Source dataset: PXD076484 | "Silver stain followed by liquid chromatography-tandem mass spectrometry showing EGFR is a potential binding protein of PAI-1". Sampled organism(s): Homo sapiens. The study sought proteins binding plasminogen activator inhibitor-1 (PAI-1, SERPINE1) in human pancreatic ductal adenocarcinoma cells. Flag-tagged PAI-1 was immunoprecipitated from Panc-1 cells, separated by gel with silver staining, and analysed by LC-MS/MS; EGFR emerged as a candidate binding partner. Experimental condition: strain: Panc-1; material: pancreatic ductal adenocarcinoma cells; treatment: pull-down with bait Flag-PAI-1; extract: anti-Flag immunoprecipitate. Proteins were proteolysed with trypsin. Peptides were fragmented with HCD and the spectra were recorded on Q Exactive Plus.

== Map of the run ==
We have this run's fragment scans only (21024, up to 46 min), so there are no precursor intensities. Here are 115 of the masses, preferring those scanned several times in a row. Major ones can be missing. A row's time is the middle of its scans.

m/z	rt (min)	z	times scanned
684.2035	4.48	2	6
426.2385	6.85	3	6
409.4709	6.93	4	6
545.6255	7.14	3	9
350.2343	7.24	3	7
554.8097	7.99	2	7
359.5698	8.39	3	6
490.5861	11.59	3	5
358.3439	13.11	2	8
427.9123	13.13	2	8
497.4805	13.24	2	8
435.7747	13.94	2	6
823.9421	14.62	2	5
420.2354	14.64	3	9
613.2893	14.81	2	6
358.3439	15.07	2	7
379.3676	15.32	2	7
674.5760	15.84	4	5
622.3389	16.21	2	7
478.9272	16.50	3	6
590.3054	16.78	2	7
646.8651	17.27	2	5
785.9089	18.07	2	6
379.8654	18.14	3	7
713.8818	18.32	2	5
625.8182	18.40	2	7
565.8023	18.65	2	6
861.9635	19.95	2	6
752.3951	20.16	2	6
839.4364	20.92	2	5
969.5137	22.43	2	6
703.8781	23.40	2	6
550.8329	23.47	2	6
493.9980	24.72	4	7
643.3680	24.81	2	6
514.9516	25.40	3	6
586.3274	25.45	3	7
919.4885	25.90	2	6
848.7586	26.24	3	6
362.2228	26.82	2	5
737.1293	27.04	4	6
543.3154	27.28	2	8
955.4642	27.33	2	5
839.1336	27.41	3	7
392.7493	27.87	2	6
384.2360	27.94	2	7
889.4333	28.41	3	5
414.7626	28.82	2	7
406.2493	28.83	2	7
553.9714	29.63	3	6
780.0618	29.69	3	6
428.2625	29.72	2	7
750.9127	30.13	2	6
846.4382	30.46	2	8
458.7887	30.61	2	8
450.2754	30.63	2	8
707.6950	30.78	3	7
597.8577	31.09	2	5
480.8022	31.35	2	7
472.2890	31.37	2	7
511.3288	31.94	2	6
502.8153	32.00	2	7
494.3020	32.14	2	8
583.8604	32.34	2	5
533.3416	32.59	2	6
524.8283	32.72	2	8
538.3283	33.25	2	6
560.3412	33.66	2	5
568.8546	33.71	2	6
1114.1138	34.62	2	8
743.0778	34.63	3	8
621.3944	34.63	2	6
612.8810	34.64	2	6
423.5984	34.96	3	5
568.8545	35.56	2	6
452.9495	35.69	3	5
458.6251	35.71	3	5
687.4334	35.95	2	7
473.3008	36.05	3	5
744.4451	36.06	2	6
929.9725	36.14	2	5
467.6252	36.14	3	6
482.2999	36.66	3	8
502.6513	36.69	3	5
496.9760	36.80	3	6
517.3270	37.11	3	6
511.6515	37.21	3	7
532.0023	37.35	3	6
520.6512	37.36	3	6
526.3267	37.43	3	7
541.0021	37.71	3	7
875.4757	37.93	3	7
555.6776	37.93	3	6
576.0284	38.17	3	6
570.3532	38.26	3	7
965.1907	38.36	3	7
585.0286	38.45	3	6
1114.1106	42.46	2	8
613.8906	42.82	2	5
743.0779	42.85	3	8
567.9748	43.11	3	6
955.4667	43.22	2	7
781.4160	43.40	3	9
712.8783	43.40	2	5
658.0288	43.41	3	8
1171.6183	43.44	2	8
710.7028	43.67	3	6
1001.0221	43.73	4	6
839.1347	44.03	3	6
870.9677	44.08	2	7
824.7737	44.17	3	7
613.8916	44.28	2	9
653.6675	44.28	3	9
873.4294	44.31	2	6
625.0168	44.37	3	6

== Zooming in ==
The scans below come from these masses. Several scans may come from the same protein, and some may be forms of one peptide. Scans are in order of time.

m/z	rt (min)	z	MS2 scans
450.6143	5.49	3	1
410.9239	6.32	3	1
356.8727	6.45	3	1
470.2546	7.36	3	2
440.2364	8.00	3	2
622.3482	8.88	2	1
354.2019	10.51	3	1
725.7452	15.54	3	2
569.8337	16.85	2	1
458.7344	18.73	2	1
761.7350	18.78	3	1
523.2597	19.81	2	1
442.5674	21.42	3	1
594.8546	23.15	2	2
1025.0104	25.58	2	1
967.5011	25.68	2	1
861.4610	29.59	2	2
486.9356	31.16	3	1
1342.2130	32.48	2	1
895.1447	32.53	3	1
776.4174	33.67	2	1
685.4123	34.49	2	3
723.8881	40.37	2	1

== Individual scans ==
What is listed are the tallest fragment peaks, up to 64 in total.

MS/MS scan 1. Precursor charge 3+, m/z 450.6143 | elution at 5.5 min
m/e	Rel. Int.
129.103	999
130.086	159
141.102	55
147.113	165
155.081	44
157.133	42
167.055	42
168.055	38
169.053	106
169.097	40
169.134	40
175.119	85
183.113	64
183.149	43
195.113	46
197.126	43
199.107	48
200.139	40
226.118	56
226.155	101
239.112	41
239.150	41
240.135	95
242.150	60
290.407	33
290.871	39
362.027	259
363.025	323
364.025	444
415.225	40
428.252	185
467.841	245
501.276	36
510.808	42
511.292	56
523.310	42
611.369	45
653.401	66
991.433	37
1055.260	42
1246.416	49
Call: KALQQKPKPPSK (90%)
Source protein: Nuclear factor related to kappa-B-binding protein (NFRKB, Q6P4R8)
Interpreted peaks: 129.103 (y1-H2O), 130.086 (y1-NH3), 147.113 (y1), 183.113 (b2-NH3), 200.139 (b2), 428.252 (y4), 611.369 (y11^2), 653.401 (y6)

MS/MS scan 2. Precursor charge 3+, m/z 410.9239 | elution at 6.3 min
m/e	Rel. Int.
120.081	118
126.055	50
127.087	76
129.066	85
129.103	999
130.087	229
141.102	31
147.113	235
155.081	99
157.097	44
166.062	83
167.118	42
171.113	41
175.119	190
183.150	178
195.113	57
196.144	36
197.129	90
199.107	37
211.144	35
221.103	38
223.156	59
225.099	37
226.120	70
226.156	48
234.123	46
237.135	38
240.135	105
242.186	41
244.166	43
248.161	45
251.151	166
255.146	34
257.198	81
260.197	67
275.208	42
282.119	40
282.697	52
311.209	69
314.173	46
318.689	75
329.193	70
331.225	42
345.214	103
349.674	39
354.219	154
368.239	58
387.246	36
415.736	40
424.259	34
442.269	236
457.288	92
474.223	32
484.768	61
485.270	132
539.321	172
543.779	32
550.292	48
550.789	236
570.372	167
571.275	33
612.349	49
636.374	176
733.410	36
Call: AGPIKKPPPPTK (99%)
Source protein: Protein PRRC2A (PRRC2A, P48634)
Interpreted peaks: 129.066 (b2), 129.103 (y1-H2O), 130.087 (y1-NH3), 147.113 (y1), 226.120 (b3), 248.161 (y2), 318.689 (y6^2), 345.214 (y3), 368.239 (y10^3), 387.246 (y11^3), 424.259 (y4-H2O), 442.269 (y4), 539.321 (y5), 636.374 (y6)

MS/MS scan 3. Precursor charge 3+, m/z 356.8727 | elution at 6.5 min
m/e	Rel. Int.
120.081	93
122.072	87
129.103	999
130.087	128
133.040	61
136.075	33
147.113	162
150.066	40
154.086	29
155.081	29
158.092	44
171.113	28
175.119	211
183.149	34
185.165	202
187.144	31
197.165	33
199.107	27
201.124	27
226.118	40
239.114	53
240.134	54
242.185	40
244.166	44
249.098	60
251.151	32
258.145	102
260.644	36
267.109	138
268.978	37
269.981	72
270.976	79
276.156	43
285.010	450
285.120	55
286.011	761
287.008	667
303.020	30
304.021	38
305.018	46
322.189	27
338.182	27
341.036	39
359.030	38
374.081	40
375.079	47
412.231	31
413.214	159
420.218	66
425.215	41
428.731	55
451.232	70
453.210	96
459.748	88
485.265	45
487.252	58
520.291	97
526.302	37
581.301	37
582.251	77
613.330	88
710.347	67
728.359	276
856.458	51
Call: VLKDSLHEK (99%)
Source protein: Ras GTPase-activating-like protein IQGAP1 (IQGAP1, P46940)
Interpreted peaks: 129.103 (y1-H2O), 130.087 (y1-NH3), 147.113 (y1), 185.165 (a2), 258.145 (y2-H2O), 276.156 (y2), 338.182 (int(SLH)), 413.214 (y3), 420.218 (y7-NH3^2), 428.731 (y7^2), 453.210 (int(DSLH)), 526.302 (y4), 613.330 (y5), 710.347 (y6-H2O), 728.359 (y6), 856.458 (y7)

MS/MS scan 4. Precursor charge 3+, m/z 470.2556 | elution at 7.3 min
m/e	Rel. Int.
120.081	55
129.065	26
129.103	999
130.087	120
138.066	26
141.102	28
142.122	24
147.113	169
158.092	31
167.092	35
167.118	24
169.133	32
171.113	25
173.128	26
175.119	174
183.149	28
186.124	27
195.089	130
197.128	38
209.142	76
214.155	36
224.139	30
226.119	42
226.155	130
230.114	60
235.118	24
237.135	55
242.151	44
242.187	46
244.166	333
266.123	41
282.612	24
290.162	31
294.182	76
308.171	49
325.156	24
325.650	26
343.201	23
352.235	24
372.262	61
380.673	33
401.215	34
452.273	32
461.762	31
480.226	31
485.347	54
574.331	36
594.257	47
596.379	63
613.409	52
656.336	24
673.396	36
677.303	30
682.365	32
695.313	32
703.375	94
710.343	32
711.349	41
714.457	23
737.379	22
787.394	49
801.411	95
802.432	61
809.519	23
Call: LGHGDNTTQLKPK (99%)
Source protein: E3 ubiquitin-protein ligase HERC2 (HERC2, O95714)
Interpreted peaks: 129.103 (y1-H2O), 130.087 (y1-NH3), 147.113 (y1), 171.113 (b2), 226.155 (y2-H2O), 244.166 (y2), 290.162 (b3-H2O), 308.171 (b3), 343.201 (int(TQL)), 372.262 (y3), 480.226 (b5), 485.347 (y4), 596.379 (y5-NH3), 613.409 (y5), 677.303 (b7-H2O), 695.313 (b7), 714.457 (y6)

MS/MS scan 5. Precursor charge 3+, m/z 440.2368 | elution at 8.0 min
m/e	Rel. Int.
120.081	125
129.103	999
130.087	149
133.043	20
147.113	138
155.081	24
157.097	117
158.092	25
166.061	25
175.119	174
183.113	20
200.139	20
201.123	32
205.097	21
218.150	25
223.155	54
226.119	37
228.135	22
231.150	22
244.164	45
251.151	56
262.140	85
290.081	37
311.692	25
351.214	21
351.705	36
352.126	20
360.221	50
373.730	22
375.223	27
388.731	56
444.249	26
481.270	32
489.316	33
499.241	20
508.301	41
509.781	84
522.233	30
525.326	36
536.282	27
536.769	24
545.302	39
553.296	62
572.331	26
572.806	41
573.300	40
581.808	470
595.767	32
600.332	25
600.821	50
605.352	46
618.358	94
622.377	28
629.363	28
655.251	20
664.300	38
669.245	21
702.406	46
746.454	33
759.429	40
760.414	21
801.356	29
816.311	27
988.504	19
Call: GVGSGGQGPPPPRR (99%)
Source protein: Protein PRRC2A (PRRC2A, P48634)
Interpreted peaks: 129.103 (a2), 155.081 (int(GP)), 157.097 (b2), 158.092 (y1-NH3), 175.119 (y1), 311.692 (y5^2), 351.214 (int(PPR)), 351.705 (y6-NH3^2), 360.221 (y6^2), 388.731 (y7^2), 444.249 (y8-NH3^2), 481.270 (y9^2), 508.301 (y4-NH3), 509.781 (y10^2), 525.326 (y4), 553.296 (y11^2), 573.300 (y12-NH3^2), 581.808 (y12^2), 605.352 (y5-NH3), 622.377 (y5), 702.406 (y6-NH3), 759.429 (y7-NH3)

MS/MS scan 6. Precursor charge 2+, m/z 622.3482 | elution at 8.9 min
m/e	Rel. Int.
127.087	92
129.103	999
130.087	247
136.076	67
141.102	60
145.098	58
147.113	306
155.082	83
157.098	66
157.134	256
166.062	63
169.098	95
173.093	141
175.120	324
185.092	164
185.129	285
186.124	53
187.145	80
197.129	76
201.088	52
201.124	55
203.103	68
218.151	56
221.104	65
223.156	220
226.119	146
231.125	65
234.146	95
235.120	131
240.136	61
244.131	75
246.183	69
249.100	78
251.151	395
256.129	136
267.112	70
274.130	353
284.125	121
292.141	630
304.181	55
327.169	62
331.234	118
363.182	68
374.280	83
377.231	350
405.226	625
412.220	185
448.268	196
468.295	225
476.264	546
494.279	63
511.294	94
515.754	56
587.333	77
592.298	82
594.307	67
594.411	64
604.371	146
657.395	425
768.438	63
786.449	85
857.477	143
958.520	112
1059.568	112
Call: IATTAEPADKVK (99%)
Source protein: Dystonin (DST, Q03001)
Interpreted peaks: 129.103 (y1-H2O), 130.087 (y1-NH3), 147.113 (y1), 157.134 (a2), 185.129 (b2), 246.183 (y2), 284.125 (int(PAD)), 374.280 (y3), 412.220 (int(PADK)), 657.395 (y6), 768.438 (y7-H2O), 786.449 (y7), 857.477 (y8), 958.520 (y9), 1059.568 (y10)

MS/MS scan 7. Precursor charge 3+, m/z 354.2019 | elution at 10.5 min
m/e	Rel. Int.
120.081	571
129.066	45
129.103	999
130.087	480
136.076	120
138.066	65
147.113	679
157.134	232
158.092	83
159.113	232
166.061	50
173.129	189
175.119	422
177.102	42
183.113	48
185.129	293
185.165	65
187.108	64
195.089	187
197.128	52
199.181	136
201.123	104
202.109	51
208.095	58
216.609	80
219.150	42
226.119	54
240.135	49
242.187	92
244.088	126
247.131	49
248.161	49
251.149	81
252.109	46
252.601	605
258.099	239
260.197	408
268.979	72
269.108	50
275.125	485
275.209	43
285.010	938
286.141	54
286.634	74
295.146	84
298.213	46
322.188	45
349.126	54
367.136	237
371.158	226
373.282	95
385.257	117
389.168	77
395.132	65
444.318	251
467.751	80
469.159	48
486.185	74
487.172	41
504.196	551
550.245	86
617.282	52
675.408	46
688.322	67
Call: not identified

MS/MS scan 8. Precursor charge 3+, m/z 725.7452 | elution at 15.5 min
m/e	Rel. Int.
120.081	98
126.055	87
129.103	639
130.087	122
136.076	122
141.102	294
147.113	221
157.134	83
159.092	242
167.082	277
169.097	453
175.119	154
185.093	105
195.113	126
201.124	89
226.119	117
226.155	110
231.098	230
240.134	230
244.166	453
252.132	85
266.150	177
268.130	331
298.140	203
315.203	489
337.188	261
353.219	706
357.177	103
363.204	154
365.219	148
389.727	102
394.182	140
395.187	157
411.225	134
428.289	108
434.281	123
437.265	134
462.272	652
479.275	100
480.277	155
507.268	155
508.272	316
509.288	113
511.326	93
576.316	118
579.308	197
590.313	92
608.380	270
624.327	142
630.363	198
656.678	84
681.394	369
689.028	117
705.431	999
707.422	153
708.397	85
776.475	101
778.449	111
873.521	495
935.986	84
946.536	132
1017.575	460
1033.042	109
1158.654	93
Call: LKAEPAAPPAAPSTPAPPPAVPK (98%)
Source protein: Protein PRRC2A (PRRC2A, P48634)
Interpreted peaks: 129.103 (y1-H2O), 130.087 (y1-NH3), 147.113 (y1), 226.155 (y2-H2O), 240.134 (int(PAA)), 244.166 (y2), 266.150 (int(APP)), 298.140 (int(AEP)), 337.188 (int(PAAP)), 353.219 (y7^2), 357.177 (int(APST)), 363.204 (int(PAPP)), 365.219 (int(PPAV)), 389.727 (b8^2), 437.265 (y9^2), 462.272 (int(PPPAV)), 479.275 (y10-NH3^2), 509.288 (b11^2), 511.326 (y5), 608.380 (y6), 681.394 (b7), 705.431 (y7), 776.475 (y8), 778.449 (b8), 873.521 (y9), 946.536 (b10), 1017.575 (b11), 1158.654 (y12)

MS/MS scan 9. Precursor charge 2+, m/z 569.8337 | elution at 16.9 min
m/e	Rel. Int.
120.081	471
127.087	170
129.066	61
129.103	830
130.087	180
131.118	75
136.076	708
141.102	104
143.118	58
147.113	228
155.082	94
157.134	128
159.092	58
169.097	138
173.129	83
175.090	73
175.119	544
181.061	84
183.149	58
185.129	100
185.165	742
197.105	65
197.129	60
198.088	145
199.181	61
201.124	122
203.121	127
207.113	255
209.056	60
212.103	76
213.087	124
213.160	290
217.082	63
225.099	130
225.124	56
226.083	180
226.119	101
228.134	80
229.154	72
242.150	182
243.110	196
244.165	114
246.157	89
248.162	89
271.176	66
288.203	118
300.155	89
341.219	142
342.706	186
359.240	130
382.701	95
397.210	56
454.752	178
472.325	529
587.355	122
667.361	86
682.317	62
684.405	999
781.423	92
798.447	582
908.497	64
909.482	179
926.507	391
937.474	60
Call: IVQGLGVMPPK (90%)
Source protein: Nuclear factor related to kappa-B-binding protein (NFRKB, Q6P4R8)
Interpreted peaks: 129.103 (y1-H2O), 130.087 (y1-NH3), 147.113 (y1), 185.165 (a2), 213.160 (b2), 228.134 (int(GLG)), 244.165 (y2), 341.219 (b3), 781.423 (b8-NH3), 798.447 (b8), 909.482 (y9-NH3), 926.507 (y9)

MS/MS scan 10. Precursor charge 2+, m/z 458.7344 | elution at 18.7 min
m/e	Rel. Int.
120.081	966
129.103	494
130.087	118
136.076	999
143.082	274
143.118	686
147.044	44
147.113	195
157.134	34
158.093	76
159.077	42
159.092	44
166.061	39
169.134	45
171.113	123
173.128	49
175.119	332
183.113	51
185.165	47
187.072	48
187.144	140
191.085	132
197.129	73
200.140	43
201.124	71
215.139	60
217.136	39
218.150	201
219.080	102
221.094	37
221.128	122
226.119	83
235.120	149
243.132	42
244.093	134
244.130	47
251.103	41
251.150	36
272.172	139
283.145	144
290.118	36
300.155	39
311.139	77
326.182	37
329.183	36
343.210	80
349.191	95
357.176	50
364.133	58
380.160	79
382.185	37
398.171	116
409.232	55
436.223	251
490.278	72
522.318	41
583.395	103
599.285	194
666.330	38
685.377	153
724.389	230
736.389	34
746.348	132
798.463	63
Call: GLFYSMAK (99%)
Source protein: Multidrug resistance-associated protein 1 (ABCC1, P33527)
Interpreted peaks: 120.081 (imm(F)), 129.103 (y1-H2O), 130.087 (y1-NH3), 136.076 (imm(Y)), 143.118 (a2), 147.113 (y1), 171.113 (b2), 191.085 (int(SM-CO)), 200.140 (y2-H2O), 201.124 (y2-NH3), 218.150 (y2), 219.080 (int(SM)), 251.103 (int(YS)), 283.145 (int(FY-CO)), 290.118 (int(SMA)), 311.139 (int(FY)), 349.191 (y3), 380.160 (int(FYS-H2O)), 398.171 (int(FYS)), 436.223 (y4), 599.285 (y5), 746.348 (y6)

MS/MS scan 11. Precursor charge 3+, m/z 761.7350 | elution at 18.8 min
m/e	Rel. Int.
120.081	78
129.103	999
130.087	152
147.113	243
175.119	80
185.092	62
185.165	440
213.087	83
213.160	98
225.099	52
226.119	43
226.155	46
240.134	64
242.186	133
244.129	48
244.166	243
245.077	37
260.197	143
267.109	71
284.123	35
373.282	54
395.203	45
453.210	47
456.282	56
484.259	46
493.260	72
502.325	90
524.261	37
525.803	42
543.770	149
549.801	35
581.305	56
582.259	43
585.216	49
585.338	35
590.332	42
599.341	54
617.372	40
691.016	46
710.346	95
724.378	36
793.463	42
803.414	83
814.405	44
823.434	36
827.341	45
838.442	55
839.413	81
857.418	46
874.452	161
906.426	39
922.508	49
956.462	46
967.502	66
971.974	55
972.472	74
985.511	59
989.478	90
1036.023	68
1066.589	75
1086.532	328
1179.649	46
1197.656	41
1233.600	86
Call: VLKDSLHEKFPDAGEDELLK (99%)
Source protein: Ras GTPase-activating-like protein IQGAP1 (IQGAP1, P46940)
Interpreted peaks: 120.081 (imm(F)), 129.103 (y1-H2O), 130.087 (y1-NH3), 147.113 (y1), 185.092 (int(PD-CO)), 185.165 (a2), 213.087 (int(PD)), 213.160 (b2), 242.186 (y2-H2O), 244.129 (int(KD)), 245.077 (int(ED)), 260.197 (y2), 267.109 (int(HE)), 284.123 (int(PDA)), 373.282 (y3), 395.203 (int(HEK)), 453.210 (int(DSLH)), 456.282 (b4), 502.325 (y4), 525.803 (b9^2), 543.770 (y10^2), 585.216 (int(PDAGED)), 590.332 (b10-H2O^2), 599.341 (b10^2), 691.016 (y18^3), 793.463 (b7), 803.414 (y7), 814.405 (y14^2), 857.418 (y8-NH3), 874.452 (y8), 922.508 (b8), 971.974 (y17^2), 972.472 (y17^2 iso1), 989.478 (y9), 1036.023 (y18^2), 1086.532 (y10), 1179.649 (b10-H2O), 1197.656 (b10), 1233.600 (y11)

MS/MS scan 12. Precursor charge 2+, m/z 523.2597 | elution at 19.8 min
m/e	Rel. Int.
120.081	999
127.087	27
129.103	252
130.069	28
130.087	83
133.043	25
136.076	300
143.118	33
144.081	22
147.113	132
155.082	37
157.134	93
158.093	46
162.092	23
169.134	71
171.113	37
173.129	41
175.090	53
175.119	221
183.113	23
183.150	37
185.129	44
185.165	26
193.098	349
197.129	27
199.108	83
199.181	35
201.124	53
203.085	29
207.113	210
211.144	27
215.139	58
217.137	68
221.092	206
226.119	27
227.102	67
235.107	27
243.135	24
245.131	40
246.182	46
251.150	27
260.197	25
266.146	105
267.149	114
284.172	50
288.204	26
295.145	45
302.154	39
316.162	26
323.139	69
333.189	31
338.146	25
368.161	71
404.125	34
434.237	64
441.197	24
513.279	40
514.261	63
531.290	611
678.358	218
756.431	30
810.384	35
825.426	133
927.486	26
Call: GYFFPTSAR (99%)
Source protein: 7-dehydrocholesterol reductase (DHCR7, Q9UBM7)
Interpreted peaks: 120.081 (imm(F)), 136.076 (imm(Y)), 158.093 (y1-NH3), 171.113 (int(PT-CO)), 175.119 (y1), 193.098 (a2), 199.108 (int(PT)), 221.092 (b2), 245.131 (int(FP)), 266.146 (y5^2), 267.149 (int(FF-CO)), 295.145 (int(FF)), 316.162 (y3-NH3), 333.189 (y3), 368.161 (b3), 434.237 (y4), 513.279 (y5-H2O), 531.290 (y5), 678.358 (y6), 825.426 (y7)

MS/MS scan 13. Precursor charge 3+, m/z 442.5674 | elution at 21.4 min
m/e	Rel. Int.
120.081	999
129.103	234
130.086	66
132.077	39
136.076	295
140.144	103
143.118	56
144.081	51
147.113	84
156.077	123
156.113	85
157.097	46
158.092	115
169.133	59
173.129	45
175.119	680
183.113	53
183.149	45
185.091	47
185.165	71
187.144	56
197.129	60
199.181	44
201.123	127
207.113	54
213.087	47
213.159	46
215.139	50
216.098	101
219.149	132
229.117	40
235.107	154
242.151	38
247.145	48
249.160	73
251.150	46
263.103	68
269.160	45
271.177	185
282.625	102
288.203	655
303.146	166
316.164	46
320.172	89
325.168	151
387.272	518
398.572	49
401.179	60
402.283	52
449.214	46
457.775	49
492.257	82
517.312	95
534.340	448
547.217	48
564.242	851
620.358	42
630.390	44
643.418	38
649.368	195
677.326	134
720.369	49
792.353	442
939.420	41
Call: YREDLDFVLR (99%)
Source protein: Multidrug resistance-associated protein 1 (ABCC1, P33527)
Interpreted peaks: 120.081 (imm(F)), 136.076 (imm(Y)), 158.092 (y1-NH3), 175.119 (y1), 185.165 (int(VL-CO)), 201.123 (int(DL-CO)), 213.159 (int(VL)), 219.149 (int(FV-CO)), 229.117 (int(DL)), 235.107 (int(DF-CO)), 247.145 (int(FV)), 263.103 (int(DF)), 271.177 (y2-NH3), 282.625 (b4^2), 288.203 (y2), 303.146 (b2-NH3), 320.172 (b2), 387.272 (y3), 401.179 (int(RED)), 449.214 (b3), 517.312 (y4-NH3), 534.340 (y4), 547.217 (b4-NH3), 564.242 (b4), 649.368 (y5), 677.326 (b5), 792.353 (b6), 939.420 (b7)

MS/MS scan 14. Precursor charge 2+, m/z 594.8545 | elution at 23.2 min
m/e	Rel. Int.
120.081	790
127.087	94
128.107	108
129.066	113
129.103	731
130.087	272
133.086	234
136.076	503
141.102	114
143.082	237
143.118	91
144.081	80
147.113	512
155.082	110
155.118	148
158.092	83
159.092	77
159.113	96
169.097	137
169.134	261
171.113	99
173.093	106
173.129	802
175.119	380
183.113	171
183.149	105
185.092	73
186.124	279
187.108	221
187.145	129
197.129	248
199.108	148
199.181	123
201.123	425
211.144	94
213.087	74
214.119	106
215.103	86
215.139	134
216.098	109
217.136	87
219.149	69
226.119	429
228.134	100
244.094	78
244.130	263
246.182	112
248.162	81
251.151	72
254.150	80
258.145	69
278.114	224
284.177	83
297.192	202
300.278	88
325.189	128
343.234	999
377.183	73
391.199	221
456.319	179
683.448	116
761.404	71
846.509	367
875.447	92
Call: AATVYNLLPVK (99%)
Source protein: Alpha-2-macroglobulin (A2M, Q7SIH1, Bos taurus), a common contaminant
Interpreted peaks: 129.103 (y1-H2O), 130.087 (y1-NH3), 136.076 (imm(Y)), 143.082 (b2), 147.113 (y1), 226.119 (b3-H2O), 244.130 (b3), 246.182 (y2), 325.189 (b4-H2O), 343.234 (y3), 377.183 (int(VYN)), 391.199 (int(YNL)), 456.319 (y4), 683.448 (y6), 846.509 (y7)

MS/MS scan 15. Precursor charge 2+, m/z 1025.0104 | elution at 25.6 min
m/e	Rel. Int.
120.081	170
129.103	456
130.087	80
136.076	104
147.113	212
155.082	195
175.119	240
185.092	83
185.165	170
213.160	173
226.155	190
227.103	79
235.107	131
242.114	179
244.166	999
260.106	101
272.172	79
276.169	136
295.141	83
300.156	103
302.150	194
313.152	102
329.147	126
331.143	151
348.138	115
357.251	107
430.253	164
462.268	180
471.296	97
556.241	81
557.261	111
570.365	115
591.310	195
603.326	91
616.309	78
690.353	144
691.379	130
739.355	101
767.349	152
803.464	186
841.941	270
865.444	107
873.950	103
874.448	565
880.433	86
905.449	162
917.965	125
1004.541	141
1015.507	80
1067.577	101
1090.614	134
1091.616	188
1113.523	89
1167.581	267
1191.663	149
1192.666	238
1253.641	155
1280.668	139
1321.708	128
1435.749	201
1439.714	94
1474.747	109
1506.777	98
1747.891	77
Call: not identified
A peptide near this m/z would explain some peaks: FSMPGFKGEGPEVDVNLPK [z=2] - 147.113 (y1), 235.107 (b2), 244.166 (y2), 357.251 (y3), 471.296 (y4), 570.365 (y5), 1067.577 (y10), 1253.641 (y12)

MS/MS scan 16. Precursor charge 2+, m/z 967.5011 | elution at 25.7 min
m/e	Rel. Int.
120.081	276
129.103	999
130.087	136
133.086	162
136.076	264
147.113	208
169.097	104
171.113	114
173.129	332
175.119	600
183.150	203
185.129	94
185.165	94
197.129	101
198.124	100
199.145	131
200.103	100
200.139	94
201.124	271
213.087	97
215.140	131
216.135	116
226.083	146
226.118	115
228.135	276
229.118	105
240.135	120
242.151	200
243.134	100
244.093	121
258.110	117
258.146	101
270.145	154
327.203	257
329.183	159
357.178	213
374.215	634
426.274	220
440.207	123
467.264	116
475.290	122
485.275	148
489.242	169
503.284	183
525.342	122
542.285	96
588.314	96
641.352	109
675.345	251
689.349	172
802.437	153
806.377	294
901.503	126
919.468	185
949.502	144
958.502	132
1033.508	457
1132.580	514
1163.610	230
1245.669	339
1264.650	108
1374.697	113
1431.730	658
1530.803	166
Call: KSSTVGEIVNLMSVDAQR (90%)
Source protein: Multidrug resistance-associated protein 1 (ABCC1, P33527)
Interpreted peaks: 173.129 (int(TV-CO)), 175.119 (y1), 198.124 (b2-H2O), 200.103 (int(AQ)), 200.139 (int(NL-CO)), 201.124 (int(TV)), 215.140 (int(EI-CO)), 216.135 (b2), 228.135 (int(NL)), 240.135 (int(TVG-H2O)), 243.134 (int(EI)), 258.146 (int(TVG)), 327.203 (int(IVN)), 374.215 (y3), 475.290 (a5), 485.275 (b5-H2O), 489.242 (y4), 503.284 (b5), 588.314 (y5), 675.345 (y6), 689.349 (b7), 802.437 (b8), 806.377 (y7), 901.503 (b9), 919.468 (y8), 958.502 (prec-H2O^2), 1033.508 (y9), 1132.580 (y10), 1245.669 (y11), 1374.697 (y12), 1431.730 (y13), 1530.803 (y14)

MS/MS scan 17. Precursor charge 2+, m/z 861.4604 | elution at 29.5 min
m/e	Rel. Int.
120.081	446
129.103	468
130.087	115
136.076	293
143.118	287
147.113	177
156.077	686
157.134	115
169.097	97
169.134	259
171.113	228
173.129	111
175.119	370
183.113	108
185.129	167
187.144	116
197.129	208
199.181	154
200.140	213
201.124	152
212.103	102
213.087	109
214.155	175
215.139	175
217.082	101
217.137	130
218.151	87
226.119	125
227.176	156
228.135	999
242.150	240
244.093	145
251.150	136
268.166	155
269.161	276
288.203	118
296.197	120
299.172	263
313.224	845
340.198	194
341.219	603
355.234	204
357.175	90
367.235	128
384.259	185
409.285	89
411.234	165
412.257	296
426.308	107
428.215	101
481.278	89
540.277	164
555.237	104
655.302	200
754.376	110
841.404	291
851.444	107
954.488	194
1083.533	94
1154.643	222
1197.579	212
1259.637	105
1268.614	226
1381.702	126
Call: IGGILANELSVDEAALH (99%)
Source protein: Ras GTPase-activating-like protein IQGAP1 (IQGAP1, P46940) (or a close relative)
Interpreted peaks: 143.118 (a2), 156.077 (y1), 171.113 (b2), 200.140 (a3), 228.135 (b3), 251.150 (y2-H2O), 269.161 (y2), 299.172 (int(LAN)), 313.224 (a4), 340.198 (y3), 341.219 (b4), 355.234 (int(GILA)), 357.175 (int(NEL)), 411.234 (y4), 412.257 (int(ILAN)), 428.215 (int(LANE)), 540.277 (y5), 655.302 (y6), 754.376 (y7), 841.404 (y8), 954.488 (y9), 1083.533 (y10), 1197.579 (y11), 1268.614 (y12), 1381.702 (y13)

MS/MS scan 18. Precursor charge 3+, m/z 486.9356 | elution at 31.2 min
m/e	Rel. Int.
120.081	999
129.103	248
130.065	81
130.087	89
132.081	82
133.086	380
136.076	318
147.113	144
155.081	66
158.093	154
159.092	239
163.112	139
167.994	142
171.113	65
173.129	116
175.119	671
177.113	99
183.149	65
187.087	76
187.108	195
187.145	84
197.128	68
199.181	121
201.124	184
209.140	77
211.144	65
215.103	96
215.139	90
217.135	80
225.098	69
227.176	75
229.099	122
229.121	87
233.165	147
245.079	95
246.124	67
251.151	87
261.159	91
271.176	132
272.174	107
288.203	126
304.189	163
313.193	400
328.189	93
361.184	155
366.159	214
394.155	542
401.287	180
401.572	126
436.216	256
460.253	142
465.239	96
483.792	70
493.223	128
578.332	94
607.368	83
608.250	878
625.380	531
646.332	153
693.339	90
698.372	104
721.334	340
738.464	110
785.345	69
Call: C[+39.9949]LHVDLLHSILR (70%)
Source protein: Multidrug resistance-associated protein 1 (ABCC1, P33527), if the peptide is right
Interpreted peaks: 158.093 (y1-NH3), 173.129 (int(SI-CO)), 175.119 (y1), 187.108 (int(VD-CO)), 199.181 (int(LL-CO)), 201.124 (int(SI)), 215.103 (int(VD)), 225.098 (int(HS)), 227.176 (int(LL)), 229.099 (a2), 229.121 (int(DL)), 251.151 (int(LH)), 271.176 (y2-NH3), 288.203 (y2), 304.189 (y5-H2O^2), 313.193 (y5^2), 328.189 (int(VDL)), 366.159 (a3), 394.155 (b3), 401.287 (y3), 401.572 (y10^3), 483.792 (y8^2), 493.223 (b4), 607.368 (y5-H2O), 608.250 (b5), 625.380 (y5), 693.339 (a6), 721.334 (b6), 738.464 (y6)

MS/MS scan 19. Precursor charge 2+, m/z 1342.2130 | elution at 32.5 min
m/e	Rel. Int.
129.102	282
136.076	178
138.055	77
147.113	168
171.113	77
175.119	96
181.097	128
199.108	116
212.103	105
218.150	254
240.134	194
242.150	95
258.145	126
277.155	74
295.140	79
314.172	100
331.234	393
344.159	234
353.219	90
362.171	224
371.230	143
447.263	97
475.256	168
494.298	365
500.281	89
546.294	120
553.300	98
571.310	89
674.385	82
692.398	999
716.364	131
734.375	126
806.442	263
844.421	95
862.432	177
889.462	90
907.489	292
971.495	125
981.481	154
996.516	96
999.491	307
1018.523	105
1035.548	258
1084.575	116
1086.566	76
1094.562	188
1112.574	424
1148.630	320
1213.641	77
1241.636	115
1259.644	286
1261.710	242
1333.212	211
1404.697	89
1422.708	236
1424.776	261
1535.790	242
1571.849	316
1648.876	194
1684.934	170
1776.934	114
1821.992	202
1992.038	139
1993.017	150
Call: EKLEAYQHLFYLLQTNPTYLAK (99%)
Source protein: Ras GTPase-activating-like protein IQGAP1 (IQGAP1, P46940)
Interpreted peaks: 129.102 (y1-H2O), 136.076 (imm(Y)), 147.113 (y1), 171.113 (int(PT-CO)), 181.097 (int(PT-H2O)), 199.108 (int(PT)), 212.103 (int(NP)), 218.150 (y2), 240.134 (b2-H2O), 242.150 (int(LQ)), 258.145 (b2), 277.155 (int(YL)), 314.172 (int(LEA)), 331.234 (y3), 344.159 (int(QTN)), 353.219 (b3-H2O), 362.171 (int(PTY)), 371.230 (b3), 475.256 (int(PTYL)), 494.298 (y4), 546.294 (int(PTYLA)), 553.300 (b5-H2O), 571.310 (b5), 674.385 (y6-H2O), 692.398 (y6), 716.364 (b6-H2O), 734.375 (b6), 806.442 (y7), 844.421 (b7-H2O), 862.432 (b7), 907.489 (y8), 971.495 (a8), 981.481 (b8-H2O), 996.516 (b16^2), 999.491 (b8), 1018.523 (y9-NH3), 1035.548 (y9), 1084.575 (a9), 1086.566 (b18-H2O^2), 1094.562 (b9-H2O), 1112.574 (b9), 1148.630 (y10), 1213.641 (y20^2), 1241.636 (b10-H2O), 1259.644 (b10), 1261.710 (y11), 1333.212 (prec-H2O^2), 1404.697 (b11-H2O), 1422.708 (b11), 1424.776 (y12), 1535.790 (b12), 1571.849 (y13), 1648.876 (b13), 1684.934 (y14), 1776.934 (b14), 1821.992 (y15), 1992.038 (b16)

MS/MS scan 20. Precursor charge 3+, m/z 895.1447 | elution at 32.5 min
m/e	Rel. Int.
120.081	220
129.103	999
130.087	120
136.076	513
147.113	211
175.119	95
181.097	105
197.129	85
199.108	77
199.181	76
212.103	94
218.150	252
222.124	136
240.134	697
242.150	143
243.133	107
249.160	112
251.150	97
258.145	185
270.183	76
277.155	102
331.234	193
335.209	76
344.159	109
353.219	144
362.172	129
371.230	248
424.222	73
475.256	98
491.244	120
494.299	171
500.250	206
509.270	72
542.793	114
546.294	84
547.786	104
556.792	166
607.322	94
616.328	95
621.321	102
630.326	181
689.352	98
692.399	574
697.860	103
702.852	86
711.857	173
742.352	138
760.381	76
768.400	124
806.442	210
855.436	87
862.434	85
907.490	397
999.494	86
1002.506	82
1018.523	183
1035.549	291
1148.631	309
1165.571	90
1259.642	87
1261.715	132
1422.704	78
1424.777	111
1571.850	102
The same neutral mass as scan 19, in a different charge state and at about the same time. Shared peaks include scan 19's y6, y7, y8, y9, y10, y11, y12 and y13.
Call: EKLEAYQHLFYLLQTNPTYLAK (99%)
Source protein: Ras GTPase-activating-like protein IQGAP1 (IQGAP1, P46940)
Interpreted peaks: 120.081 (imm(F)), 129.103 (y1-H2O), 130.087 (y1-NH3), 136.076 (imm(Y)), 147.113 (y1), 181.097 (int(PT-H2O)), 199.108 (int(PT)), 212.103 (int(NP)), 218.150 (y2), 240.134 (b2-H2O), 242.150 (int(LQ)), 243.133 (int(LE)), 251.150 (int(HL)), 258.145 (b2), 277.155 (b5-H2O^2), 331.234 (y3), 344.159 (int(QTN)), 353.219 (b3-H2O), 362.172 (int(PTY)), 371.230 (b3), 424.222 (int(LFY)), 475.256 (int(PTYL)), 491.244 (b8-H2O^2), 494.299 (y4), 500.250 (b8^2), 509.270 (y9-H2O^2), 546.294 (int(PTYLA)), 547.786 (b9-H2O^2), 556.792 (b9^2), 621.321 (b10-H2O^2), 630.326 (b10^2), 692.399 (y6), 702.852 (b11-H2O^2), 711.857 (b11^2), 768.400 (b12^2), 806.442 (y7), 862.434 (b7), 907.490 (y8), 999.494 (b8), 1018.523 (y9-NH3), 1035.549 (y9), 1148.631 (y10), 1259.642 (b10), 1261.715 (y11), 1422.704 (b11), 1424.777 (y12), 1571.850 (y13)

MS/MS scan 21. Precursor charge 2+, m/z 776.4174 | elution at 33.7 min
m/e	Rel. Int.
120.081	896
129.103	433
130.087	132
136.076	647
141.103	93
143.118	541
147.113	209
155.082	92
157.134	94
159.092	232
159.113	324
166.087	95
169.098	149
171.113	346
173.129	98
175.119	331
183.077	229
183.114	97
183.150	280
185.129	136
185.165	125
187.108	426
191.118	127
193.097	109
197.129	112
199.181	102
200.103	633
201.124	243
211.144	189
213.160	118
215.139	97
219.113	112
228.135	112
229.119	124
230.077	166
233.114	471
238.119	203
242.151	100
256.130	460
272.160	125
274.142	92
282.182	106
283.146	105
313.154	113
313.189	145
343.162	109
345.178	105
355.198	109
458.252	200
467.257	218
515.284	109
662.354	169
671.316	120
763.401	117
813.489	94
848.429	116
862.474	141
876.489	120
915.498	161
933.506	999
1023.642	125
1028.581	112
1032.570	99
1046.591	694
Call: AVTDKFLSAIVSSVD (99%)
Source protein: Ras GTPase-activating-like protein IQGAP1 (IQGAP1, P46940)
Interpreted peaks: 120.081 (imm(F)), 143.118 (a2), 171.113 (b2), 233.114 (y2), 256.130 (int(VSS-H2O)), 272.160 (b3), 274.142 (int(VSS)), 345.178 (int(TDK)), 458.252 (b9-H2O^2), 467.257 (b9^2), 515.284 (b5), 662.354 (b6), 862.474 (b8), 915.498 (b9-H2O), 933.506 (b9), 1028.581 (b10-H2O), 1046.591 (b10)

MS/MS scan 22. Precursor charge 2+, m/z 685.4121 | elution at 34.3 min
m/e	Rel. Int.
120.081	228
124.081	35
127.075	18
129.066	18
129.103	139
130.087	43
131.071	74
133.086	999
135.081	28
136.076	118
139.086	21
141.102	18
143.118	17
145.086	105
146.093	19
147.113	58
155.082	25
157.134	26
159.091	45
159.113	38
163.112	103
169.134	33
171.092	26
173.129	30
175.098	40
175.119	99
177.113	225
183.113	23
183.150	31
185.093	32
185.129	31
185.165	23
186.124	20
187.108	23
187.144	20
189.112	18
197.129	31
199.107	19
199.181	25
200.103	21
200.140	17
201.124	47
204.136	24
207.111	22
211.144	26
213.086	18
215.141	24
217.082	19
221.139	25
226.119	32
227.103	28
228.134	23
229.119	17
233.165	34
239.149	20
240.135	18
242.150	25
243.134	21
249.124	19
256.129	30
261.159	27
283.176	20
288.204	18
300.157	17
Call: unknown

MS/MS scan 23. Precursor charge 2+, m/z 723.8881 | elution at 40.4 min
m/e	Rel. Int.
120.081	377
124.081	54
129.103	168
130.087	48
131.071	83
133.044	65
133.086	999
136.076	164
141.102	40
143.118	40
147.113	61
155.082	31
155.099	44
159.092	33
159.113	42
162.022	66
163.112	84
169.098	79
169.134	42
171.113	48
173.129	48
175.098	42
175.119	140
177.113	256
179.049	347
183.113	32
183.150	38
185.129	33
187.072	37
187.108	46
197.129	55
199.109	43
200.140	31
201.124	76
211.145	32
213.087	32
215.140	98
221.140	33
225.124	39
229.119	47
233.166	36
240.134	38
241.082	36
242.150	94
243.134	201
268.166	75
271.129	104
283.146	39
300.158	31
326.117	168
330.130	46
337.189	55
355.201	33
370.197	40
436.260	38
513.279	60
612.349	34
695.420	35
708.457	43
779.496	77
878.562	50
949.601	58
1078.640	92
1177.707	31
Call: unidentified

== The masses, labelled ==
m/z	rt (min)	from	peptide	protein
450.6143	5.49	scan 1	KALQQKPKPPSK	NFRKB
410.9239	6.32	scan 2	AGPIKKPPPPTK	PRRC2A
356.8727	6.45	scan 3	VLKDSLHEK	IQGAP1
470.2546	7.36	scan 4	LGHGDNTTQLKPK	HERC2
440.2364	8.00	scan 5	GVGSGGQGPPPPRR	PRRC2A
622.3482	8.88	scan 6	IATTAEPADKVK	DST
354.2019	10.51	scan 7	unlabelled	-
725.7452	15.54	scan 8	LKAEPAAPPAAPSTPAPPPAVPK	PRRC2A
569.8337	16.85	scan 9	IVQGLGVMPPK	NFRKB
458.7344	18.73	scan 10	GLFYSMAK	ABCC1
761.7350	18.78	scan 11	VLKDSLHEKFPDAGEDELLK	IQGAP1
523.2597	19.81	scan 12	GYFFPTSAR	DHCR7
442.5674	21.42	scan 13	YREDLDFVLR	ABCC1
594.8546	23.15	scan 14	AATVYNLLPVK	A2M of Bos taurus, a contaminant
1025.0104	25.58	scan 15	unlabelled	-
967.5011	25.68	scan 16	KSSTVGEIVNLMSVDAQR	ABCC1
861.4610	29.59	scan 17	IGGILANELSVDEAALH	IQGAP1 (or a close relative)
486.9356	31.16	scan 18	C[+39.9949]LHVDLLHSILR (uncertain)	ABCC1, if the peptide is right
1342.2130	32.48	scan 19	EKLEAYQHLFYLLQTNPTYLAK	IQGAP1
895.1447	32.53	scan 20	EKLEAYQHLFYLLQTNPTYLAK	IQGAP1
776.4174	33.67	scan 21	AVTDKFLSAIVSSVD	IQGAP1
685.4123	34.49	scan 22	probably a PEG-type polymer or detergent, one of a series 44.026 Da apart in neutral mass	-
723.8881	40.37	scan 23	unlabelled	-

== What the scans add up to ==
- Scans 1 and 9: 2 peptides of Nuclear factor related to kappa-B-binding protein (NFRKB, Q6P4R8). These scans cover residues 674-685 and 1090-1100 of its 1299 residues.
- Scans 2, 5 and 8: 3 peptides of Protein PRRC2A (PRRC2A, P48634). These scans cover residues 504-526, 905-918 and 949-960 of its 2157 residues.
- Scans 3, 11, 17, 19, 20 and 21: 5 peptides of Ras GTPase-activating-like protein IQGAP1 (IQGAP1, P46940). These scans cover residues 202-218, 967-988, 1140-1154 and 1166-1185 of its 1657 residues. 1 of the peptides could also come from a close relative.
- Scans 10, 13 and 16: 3 peptides of Multidrug resistance-associated protein 1 (ABCC1, P33527). These scans cover residues 416-433, 1302-1311 and 1519-1526 of its 1531 residues. Scan 18 may belong here too.